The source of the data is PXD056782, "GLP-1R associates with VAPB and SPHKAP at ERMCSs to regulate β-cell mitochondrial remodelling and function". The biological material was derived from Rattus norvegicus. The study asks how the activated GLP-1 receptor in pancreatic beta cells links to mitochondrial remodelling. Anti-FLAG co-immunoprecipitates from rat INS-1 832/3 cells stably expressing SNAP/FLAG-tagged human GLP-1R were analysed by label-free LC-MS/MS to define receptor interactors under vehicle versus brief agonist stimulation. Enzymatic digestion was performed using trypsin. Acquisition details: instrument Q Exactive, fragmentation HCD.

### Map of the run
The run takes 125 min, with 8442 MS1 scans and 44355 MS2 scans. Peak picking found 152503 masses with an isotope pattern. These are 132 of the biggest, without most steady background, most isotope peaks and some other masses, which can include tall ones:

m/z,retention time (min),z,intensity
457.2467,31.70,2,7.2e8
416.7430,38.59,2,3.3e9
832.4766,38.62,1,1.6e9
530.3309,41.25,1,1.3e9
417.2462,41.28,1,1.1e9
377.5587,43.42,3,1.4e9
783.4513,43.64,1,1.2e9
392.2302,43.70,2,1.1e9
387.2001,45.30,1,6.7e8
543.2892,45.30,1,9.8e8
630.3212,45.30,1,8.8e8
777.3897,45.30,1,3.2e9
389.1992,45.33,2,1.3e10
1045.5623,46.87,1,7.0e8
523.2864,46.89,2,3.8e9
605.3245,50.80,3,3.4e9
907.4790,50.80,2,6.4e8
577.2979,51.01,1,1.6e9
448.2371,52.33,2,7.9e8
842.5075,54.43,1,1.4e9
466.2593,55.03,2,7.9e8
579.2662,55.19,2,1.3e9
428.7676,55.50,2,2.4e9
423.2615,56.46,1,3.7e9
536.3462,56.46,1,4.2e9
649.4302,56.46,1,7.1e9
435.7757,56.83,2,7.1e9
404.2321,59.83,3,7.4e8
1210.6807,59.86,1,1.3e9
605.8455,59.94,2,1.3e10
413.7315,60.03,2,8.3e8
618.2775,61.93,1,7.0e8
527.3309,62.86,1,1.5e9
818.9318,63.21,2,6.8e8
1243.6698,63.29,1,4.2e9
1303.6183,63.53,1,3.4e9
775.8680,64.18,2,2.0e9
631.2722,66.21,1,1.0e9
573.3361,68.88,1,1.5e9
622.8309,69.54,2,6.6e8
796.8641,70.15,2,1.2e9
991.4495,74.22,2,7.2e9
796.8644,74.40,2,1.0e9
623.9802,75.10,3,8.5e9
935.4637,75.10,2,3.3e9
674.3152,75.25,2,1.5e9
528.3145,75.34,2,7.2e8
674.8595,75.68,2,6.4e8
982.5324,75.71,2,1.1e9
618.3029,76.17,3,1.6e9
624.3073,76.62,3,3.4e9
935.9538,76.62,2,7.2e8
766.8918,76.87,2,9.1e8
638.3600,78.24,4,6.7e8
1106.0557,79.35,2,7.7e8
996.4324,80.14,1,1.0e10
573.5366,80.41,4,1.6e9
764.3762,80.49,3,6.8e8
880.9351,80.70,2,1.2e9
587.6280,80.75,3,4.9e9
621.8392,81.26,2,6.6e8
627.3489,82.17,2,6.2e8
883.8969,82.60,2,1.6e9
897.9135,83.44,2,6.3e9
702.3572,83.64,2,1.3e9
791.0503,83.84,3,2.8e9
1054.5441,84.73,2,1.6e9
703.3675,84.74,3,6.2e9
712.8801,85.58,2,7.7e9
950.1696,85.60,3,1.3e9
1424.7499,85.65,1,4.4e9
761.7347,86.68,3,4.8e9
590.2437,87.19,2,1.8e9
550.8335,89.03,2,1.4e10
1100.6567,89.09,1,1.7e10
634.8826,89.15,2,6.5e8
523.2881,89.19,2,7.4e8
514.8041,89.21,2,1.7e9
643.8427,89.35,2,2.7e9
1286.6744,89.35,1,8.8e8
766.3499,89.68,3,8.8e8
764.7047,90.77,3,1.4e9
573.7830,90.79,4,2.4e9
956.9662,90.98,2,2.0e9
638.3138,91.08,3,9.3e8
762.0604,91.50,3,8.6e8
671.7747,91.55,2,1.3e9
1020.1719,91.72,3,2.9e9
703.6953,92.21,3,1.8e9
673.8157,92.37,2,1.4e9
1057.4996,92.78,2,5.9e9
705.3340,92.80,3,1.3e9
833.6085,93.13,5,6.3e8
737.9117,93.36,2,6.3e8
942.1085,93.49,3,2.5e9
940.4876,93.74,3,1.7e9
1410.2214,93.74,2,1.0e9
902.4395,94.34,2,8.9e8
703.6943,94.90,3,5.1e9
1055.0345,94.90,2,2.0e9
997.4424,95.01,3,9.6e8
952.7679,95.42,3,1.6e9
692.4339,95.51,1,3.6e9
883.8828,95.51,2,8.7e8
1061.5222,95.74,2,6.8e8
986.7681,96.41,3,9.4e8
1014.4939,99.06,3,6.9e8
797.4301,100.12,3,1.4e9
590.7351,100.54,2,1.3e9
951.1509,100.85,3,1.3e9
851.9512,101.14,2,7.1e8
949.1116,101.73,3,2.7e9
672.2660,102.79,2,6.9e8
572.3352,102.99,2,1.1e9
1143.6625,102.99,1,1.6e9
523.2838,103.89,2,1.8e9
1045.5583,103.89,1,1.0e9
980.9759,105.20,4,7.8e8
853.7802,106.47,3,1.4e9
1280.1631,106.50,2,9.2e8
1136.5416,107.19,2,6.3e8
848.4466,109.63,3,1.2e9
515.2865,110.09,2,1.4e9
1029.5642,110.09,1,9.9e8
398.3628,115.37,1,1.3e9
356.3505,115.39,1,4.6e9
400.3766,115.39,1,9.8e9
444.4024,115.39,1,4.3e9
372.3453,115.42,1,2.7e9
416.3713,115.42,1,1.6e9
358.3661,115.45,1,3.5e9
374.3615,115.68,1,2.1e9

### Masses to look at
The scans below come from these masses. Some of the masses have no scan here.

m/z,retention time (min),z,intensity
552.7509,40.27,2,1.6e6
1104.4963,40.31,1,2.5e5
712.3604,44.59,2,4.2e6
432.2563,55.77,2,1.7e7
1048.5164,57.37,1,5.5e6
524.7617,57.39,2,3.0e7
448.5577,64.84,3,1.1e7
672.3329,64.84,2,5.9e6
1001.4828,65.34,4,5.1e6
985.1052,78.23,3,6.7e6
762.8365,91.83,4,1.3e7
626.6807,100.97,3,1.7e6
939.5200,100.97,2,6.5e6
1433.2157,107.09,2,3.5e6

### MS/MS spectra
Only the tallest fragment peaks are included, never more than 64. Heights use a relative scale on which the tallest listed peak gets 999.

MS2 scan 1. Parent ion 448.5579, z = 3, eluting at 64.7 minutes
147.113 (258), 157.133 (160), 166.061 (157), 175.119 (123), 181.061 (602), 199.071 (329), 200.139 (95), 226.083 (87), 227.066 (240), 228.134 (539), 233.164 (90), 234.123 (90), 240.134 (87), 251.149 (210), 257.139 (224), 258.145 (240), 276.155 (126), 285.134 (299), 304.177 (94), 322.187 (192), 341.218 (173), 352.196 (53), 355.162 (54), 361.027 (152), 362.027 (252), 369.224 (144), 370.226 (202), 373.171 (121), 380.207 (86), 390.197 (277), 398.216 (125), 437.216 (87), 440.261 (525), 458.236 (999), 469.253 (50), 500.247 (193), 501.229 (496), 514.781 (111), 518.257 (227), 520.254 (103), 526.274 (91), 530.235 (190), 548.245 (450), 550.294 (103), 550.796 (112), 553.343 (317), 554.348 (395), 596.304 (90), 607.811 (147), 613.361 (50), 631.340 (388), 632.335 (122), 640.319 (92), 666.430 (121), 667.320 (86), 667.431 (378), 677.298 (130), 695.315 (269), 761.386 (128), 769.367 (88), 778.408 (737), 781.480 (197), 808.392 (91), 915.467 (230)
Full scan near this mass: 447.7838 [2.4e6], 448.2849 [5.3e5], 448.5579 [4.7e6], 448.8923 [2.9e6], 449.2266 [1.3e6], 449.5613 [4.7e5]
Explained peaks:
y1: 147.113
b2-H2O: 227.066
int(IH): 251.149
int(HF-CO): 257.139
y2-H2O: 258.145
y2: 276.155
int(HF): 285.134
int(AIH): 322.187
y3-NH3: 373.171
y3: 390.197
int(IHF): 398.216
int(DAIH): 437.216
y7++: 458.236
int(AIHF): 469.253
y4-H2O: 500.247
y4-NH3: 501.229
y8++: 514.781
y4: 518.257
int(HFLQ): 526.274
b5-H2O: 548.245
y9++: 550.294
y9++ 13C: 550.796
y10++: 607.811
y5: 631.340
b6-H2O: 695.315
y6-NH3: 761.386
y6: 778.408
b7-H2O: 808.392
y7: 915.467
Interpretation: EDAIHFLQNEK - 0.99
Probable co-eluting peptide: INLIAPPR (2+, m/z 447.28): y1 175.119, b2 228.134, b3 341.218, y3 369.224, y4 440.261, y5 553.343, y6 666.430

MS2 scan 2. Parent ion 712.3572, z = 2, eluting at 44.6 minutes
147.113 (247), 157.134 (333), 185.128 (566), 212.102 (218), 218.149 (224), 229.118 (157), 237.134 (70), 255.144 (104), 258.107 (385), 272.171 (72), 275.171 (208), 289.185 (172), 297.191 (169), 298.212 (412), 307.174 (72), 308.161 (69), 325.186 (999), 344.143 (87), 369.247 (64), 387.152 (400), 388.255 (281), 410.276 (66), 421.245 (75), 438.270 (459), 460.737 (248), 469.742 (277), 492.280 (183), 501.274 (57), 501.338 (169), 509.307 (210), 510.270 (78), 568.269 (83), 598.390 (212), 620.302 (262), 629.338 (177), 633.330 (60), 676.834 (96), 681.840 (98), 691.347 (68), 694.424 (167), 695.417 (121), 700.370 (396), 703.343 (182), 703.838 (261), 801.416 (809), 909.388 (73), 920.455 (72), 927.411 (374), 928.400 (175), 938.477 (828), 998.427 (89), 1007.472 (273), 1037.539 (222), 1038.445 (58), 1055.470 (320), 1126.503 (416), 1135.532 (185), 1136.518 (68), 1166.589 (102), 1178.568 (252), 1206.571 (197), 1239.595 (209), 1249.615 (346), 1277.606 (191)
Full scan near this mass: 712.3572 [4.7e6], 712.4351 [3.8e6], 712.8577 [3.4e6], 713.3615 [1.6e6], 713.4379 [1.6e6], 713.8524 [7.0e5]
Explained peaks:
y1: 147.113
a2: 157.134
b2: 185.128
y2: 218.149
y3: 289.185
b3: 298.212
b4: 369.247
y5: 568.269
y12++: 620.302
y13++: 676.834
y9: 927.411
b10: 1007.472
y10-NH3: 1038.445
y10: 1055.470
y11: 1126.503
b11: 1135.532
a12: 1178.568
b12: 1206.571
y12: 1239.595
a13: 1249.615
b13: 1277.606
Interpretation: ALLAQGQSSEQAAK, carrying a sodium ion in place of a proton (+21.982 Da) at an undetermined site - 0.90

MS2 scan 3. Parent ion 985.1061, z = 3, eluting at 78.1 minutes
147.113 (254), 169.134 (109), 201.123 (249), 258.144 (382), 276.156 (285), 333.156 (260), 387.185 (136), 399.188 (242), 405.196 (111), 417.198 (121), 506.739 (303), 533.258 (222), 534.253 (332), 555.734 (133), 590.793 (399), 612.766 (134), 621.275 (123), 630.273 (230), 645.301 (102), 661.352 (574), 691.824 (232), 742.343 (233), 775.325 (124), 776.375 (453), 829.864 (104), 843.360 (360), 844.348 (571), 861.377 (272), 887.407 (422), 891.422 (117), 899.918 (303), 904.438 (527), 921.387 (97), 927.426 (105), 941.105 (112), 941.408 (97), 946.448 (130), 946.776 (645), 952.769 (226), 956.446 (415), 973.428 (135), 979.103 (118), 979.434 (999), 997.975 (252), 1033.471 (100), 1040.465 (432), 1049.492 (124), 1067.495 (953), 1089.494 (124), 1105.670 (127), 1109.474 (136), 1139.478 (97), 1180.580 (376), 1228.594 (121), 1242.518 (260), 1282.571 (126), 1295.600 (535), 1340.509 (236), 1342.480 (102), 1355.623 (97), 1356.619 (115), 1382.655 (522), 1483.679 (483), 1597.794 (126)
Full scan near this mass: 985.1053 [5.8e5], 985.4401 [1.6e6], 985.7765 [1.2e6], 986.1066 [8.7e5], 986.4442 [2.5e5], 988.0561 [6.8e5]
Explained peaks:
y1: 147.113
b2: 258.144
y2: 276.156
b3: 387.185
y3: 405.196
b7-NH3: 843.360
y24+++: 941.408
b17++: 979.434
Interpretation: EKEEKESDDKPEIEDVGSDEEEEEK isolated at M+2 - 0.30

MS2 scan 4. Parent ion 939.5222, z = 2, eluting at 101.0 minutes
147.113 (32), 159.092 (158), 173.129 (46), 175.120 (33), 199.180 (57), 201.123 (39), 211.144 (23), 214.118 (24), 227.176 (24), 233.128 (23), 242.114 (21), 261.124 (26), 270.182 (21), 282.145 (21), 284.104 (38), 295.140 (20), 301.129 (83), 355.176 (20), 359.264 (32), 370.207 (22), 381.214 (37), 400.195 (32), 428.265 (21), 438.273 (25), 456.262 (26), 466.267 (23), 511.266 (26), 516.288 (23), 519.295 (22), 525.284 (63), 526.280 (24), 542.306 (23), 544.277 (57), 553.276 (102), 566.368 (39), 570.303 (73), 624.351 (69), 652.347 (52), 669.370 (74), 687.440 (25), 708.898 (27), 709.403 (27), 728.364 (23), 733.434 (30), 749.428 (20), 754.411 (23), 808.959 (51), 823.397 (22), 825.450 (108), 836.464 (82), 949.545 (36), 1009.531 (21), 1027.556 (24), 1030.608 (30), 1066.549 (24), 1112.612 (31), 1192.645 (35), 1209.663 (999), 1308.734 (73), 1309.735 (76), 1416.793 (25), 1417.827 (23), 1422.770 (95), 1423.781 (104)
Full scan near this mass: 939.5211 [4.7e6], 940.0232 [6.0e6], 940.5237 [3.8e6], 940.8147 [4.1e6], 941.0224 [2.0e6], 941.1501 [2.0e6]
Explained peaks:
imm W: 159.092
int(IS-CO): 173.129
y1: 175.120
int(IS): 201.123
int(NV): 214.118
int(PY-CO): 233.128
int(PY): 261.124
b3: 270.182
int(WN): 301.129
int(WNV): 400.195
a4: 428.265
b4: 456.262
y8-H2O++: 466.267
a5: 542.306
b5-NH3: 553.276
b5: 570.303
b6-NH3: 652.347
b6: 669.370
y6: 749.428
y7: 836.464
y8: 949.545
y9: 1112.612
y10-NH3: 1192.645
y10: 1209.663
y11: 1308.734
y11 13C: 1309.735
y12: 1422.770
y12 13C: 1423.781
Interpretation: VGLWNVPYISQAYVIR - 0.99

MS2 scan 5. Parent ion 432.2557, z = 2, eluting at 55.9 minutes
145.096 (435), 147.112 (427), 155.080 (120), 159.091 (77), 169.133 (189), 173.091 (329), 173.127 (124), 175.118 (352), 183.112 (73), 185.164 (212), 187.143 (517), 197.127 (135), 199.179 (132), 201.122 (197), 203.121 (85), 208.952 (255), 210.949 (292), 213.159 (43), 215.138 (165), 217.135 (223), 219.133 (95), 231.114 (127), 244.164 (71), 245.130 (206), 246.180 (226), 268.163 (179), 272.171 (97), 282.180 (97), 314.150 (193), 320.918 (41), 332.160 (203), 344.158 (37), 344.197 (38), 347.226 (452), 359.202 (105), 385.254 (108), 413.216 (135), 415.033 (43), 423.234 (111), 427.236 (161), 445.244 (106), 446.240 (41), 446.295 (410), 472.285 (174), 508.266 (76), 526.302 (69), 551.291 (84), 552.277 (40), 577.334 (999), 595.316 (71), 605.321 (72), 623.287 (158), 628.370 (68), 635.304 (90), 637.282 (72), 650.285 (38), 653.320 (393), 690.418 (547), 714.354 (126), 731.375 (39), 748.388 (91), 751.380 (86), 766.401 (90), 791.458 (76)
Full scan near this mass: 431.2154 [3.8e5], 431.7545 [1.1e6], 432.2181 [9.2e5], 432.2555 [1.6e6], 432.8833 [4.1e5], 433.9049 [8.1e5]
Explained peaks:
a2: 145.096
y1: 147.112
b2-H2O: 155.080
b2: 173.091
y4-NH3++: 215.138
y2: 246.180
b3-H2O: 268.163
int(MVT-H2O): 314.150
int(MVT): 332.160
int(IMV): 344.197
y3: 347.226
int(TIMV): 445.244
y4: 446.295
y5: 577.334
y6: 690.418
y7: 791.458
Interpretation: ATIMVTVK isolated at M+1 - 0.90

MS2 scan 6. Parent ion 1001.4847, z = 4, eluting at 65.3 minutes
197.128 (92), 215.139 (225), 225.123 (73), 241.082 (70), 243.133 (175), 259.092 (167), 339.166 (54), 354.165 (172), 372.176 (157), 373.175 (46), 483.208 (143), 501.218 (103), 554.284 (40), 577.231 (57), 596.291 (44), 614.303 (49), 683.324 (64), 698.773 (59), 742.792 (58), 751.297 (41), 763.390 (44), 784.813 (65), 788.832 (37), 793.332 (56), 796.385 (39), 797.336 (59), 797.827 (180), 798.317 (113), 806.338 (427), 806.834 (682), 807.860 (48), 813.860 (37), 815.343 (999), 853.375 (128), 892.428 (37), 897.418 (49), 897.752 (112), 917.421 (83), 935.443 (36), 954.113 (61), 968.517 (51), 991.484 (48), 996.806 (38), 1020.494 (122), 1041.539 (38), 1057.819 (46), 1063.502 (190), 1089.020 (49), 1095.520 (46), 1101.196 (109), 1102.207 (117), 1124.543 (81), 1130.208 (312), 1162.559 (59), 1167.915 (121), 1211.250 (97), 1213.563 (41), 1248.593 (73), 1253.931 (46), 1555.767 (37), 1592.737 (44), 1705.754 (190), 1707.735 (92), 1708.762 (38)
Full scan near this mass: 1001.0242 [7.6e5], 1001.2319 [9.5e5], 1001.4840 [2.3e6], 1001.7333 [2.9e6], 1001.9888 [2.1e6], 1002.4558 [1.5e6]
Explained peaks:
a2: 215.139
b2-H2O: 225.123
b2: 243.133
b3-H2O: 354.165
b3: 372.176
y3-NH3: 373.175
b4-H2O: 483.208
b4: 501.218
b5-H2O: 596.291
b5: 614.303
b6-H2O: 683.324
y7: 763.390
y15++: 853.375
y8: 892.428
y25+++: 897.418
y25+++ 13C: 897.752
y16++: 917.421
y27+++: 954.113
y28+++: 996.806
y29+++: 1020.494
y30+++: 1063.502
y31+++: 1101.196
b10-H2O: 1124.543
y32+++: 1130.208
y33+++: 1167.915
y35+++: 1253.931
b15: 1555.767
y15: 1705.754
Interpretation: ELEELSLEAQGIGADRDAATVKPTENNEEESASKQDK isolated at M+1 - 0.90

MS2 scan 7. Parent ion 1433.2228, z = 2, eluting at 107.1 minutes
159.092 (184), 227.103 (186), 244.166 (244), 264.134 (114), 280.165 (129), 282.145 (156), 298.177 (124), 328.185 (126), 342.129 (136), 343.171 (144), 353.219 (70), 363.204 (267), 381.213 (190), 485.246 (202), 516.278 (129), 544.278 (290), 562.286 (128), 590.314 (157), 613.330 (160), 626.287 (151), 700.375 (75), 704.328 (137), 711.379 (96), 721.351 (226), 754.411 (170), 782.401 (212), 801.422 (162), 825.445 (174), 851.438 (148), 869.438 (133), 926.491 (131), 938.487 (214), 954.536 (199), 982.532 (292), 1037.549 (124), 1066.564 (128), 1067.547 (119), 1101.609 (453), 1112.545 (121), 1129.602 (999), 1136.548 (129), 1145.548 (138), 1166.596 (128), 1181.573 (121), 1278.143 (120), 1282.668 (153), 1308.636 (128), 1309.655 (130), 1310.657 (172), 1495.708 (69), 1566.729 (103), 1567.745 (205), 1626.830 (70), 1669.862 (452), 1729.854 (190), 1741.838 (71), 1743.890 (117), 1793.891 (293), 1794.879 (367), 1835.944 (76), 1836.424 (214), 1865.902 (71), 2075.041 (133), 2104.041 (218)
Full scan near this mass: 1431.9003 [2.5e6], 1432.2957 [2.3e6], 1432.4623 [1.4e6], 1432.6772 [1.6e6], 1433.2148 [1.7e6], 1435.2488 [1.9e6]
Explained peaks:
imm W: 159.092
y5-H2O: 544.278
y5: 562.286
y9: 1067.547
y11: 1309.655
y11 13C: 1310.657
y12: 1495.708
y15: 1794.879
Interpretation: ELLTLKEEN(deam)SVLWNQKETFTNEAK - 0.50

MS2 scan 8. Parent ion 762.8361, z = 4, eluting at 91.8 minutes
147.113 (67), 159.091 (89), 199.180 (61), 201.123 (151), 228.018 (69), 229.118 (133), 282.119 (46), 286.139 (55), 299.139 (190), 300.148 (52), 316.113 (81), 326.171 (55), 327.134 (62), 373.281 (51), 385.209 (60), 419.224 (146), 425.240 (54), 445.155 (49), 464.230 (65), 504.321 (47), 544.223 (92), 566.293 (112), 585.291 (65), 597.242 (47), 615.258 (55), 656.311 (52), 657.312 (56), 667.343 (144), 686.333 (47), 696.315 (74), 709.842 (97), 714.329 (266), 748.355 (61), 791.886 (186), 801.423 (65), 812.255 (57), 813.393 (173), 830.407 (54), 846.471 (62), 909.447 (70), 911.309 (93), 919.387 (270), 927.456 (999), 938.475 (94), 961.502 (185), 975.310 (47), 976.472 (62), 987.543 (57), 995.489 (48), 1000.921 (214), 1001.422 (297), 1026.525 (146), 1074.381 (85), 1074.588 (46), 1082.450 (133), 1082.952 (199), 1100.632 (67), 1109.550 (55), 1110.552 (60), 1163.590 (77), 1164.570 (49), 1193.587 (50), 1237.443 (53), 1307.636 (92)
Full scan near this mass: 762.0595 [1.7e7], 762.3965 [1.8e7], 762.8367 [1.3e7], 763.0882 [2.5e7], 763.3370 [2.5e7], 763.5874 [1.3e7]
Explained peaks:
y14-NH3++: 709.842
y16++: 813.393
y13: 1307.636
Interpretation: FQSSSMSYGGGFGAGSCQLGGGRNISTCSSR isolated at M+2 - 0.25

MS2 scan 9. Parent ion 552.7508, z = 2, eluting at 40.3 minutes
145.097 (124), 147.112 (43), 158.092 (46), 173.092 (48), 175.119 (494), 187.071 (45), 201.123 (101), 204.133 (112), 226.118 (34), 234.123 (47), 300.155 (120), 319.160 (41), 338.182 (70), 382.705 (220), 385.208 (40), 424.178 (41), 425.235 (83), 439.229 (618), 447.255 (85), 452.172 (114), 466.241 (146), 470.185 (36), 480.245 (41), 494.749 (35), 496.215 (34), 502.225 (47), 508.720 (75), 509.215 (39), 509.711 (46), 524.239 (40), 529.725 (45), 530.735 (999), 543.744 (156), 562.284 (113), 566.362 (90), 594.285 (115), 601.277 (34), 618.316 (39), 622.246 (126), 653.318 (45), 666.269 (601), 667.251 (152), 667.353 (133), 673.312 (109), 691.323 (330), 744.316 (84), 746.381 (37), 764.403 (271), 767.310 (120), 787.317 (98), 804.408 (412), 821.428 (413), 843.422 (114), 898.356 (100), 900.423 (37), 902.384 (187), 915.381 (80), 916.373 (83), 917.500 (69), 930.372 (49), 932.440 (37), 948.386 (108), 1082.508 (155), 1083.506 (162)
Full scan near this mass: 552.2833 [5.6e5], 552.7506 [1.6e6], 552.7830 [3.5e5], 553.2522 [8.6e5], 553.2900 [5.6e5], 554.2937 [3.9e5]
Explained peaks:
a2: 145.097
y1-NH3: 158.092
b2: 173.092
y1: 175.119
y2: 338.182
a4: 424.178
y3: 439.229
b4: 452.172
y8++: 502.225
parent-H2O++: 543.744
y5: 653.318
b6: 666.269
b7: 767.310
y6-NH3: 787.317
a8: 902.384
y7-NH3: 915.381
b8: 930.372
Interpretation: TAQEVDTYR and a sodium ion in place of a proton (+21.982 Da), position not fixed by the fragments - 0.90

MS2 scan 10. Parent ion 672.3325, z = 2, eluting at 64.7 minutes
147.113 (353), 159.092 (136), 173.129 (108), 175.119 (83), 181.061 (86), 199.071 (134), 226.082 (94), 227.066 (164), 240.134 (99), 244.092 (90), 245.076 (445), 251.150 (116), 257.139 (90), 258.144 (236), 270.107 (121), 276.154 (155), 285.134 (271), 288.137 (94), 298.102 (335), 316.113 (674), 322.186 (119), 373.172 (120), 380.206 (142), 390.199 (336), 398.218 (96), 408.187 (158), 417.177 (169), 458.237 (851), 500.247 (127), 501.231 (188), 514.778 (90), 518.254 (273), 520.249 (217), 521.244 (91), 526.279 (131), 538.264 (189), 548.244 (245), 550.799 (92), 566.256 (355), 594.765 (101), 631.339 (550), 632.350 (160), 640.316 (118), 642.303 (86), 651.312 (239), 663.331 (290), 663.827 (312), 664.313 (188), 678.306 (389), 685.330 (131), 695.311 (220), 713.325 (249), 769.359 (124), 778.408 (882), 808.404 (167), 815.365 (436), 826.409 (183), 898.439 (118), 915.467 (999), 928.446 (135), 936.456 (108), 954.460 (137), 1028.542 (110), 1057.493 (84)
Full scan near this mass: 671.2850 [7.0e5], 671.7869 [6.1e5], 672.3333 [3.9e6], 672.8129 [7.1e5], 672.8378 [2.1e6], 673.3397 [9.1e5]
Same neutral mass as scan 1, at another charge and at about the same time. Recurring here: that scan's y2, y3, y4, y5, y6, y7, y7++ and y8++.
Explained peaks:
y1: 147.113
int(NE-H2O): 226.082
b2-H2O: 227.066
int(NE): 244.092
b2: 245.076
int(IH): 251.150
int(HF-CO): 257.139
y2-H2O: 258.144
y2: 276.154
int(HF): 285.134
b3-H2O: 298.102
b3: 316.113
int(AIH): 322.186
y3-NH3: 373.172
y3: 390.199
int(IHF): 398.218
y7++: 458.237
y4-H2O: 500.247
y4-NH3: 501.231
y8++: 514.778
y4: 518.254
int(HFLQ): 526.279
a5: 538.264
b5-H2O: 548.244
b5: 566.256
y5: 631.339
parent-H2O++: 663.331
parent-H2O++ 13C: 663.827
a6: 685.330
b6-H2O: 695.311
b6: 713.325
y6: 778.408
b7-H2O: 808.404
b7: 826.409
y7-NH3: 898.439
y7: 915.467
b8-H2O: 936.456
b8: 954.460
y8: 1028.542
Interpretation: EDAIHFLQNEK - 0.99

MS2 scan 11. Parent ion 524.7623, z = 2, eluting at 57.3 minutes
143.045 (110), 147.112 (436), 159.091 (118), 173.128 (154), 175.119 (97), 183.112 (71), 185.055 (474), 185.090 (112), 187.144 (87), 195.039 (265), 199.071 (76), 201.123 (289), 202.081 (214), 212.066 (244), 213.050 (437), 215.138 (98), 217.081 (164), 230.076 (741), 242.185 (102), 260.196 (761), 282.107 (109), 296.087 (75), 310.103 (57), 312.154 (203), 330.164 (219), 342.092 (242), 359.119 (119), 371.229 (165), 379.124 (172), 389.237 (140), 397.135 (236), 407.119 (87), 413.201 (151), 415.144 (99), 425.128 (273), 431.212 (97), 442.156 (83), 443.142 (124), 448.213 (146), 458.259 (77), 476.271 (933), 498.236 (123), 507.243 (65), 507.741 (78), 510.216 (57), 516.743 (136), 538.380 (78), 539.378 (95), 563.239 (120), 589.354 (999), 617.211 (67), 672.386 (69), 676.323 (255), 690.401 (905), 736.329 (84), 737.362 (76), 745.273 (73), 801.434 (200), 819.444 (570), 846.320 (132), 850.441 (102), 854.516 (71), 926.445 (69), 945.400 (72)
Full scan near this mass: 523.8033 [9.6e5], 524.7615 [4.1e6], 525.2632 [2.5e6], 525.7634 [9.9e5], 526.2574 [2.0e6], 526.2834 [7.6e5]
Explained peaks:
y1: 147.112
int(LS-CO): 173.128
int(LS-H2O): 183.112
int(TL-CO): 187.144
int(SE-H2O): 199.071
int(LS): 201.123
a2: 202.081
b2-H2O: 212.066
b2-NH3: 213.050
int(TL): 215.138
int(SE): 217.081
b2: 230.076
y2-H2O: 242.185
y2: 260.196
int(LSE-H2O): 312.154
int(LSE): 330.164
b3-NH3: 342.092
b3: 359.119
y3-H2O: 371.229
y3: 389.237
int(ETLS): 431.212
b4-H2O: 442.156
b4-NH3: 443.142
y4-H2O: 458.259
y4: 476.271
y5: 589.354
y6-H2O: 672.386
y6: 690.401
y7-H2O: 801.434
y7: 819.444
Interpretation: DNETLSELK - 0.99

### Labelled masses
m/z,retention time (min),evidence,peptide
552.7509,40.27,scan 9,TAQEVDTYR + a sodium ion in place of a proton (+21.982 Da) (site open)
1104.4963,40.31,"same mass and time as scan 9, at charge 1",TAQEVDTYR with a sodium ion in place of a proton (+21.982 Da); the site is not settled
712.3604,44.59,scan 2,"ALLAQGQSSEQAAK plus a sodium ion in place of a proton (+21.982 Da), site not determined"
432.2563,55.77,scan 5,ATIMVTVK isolated at M+1
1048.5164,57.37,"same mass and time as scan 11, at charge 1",DNETLSELK
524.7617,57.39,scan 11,DNETLSELK
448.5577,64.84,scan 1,EDAIHFLQNEK
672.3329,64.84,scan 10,EDAIHFLQNEK
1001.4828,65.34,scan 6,ELEELSLEAQGIGADRDAATVKPTENNEEESASKQDK isolated at M+1
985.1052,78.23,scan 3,EKEEKESDDKPEIEDVGSDEEEEEK isolated at M+2 (only a guess)
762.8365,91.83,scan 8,FQSSSMSYGGGFGAGSCQLGGGRNISTCSSR isolated at M+2 (only a guess)
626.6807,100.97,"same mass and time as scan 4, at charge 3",VGLWNVPYISQAYVIR
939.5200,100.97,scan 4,VGLWNVPYISQAYVIR
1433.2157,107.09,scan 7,ELLTLKEEN(deam)SVLWNQKETFTNEAK (only a guess)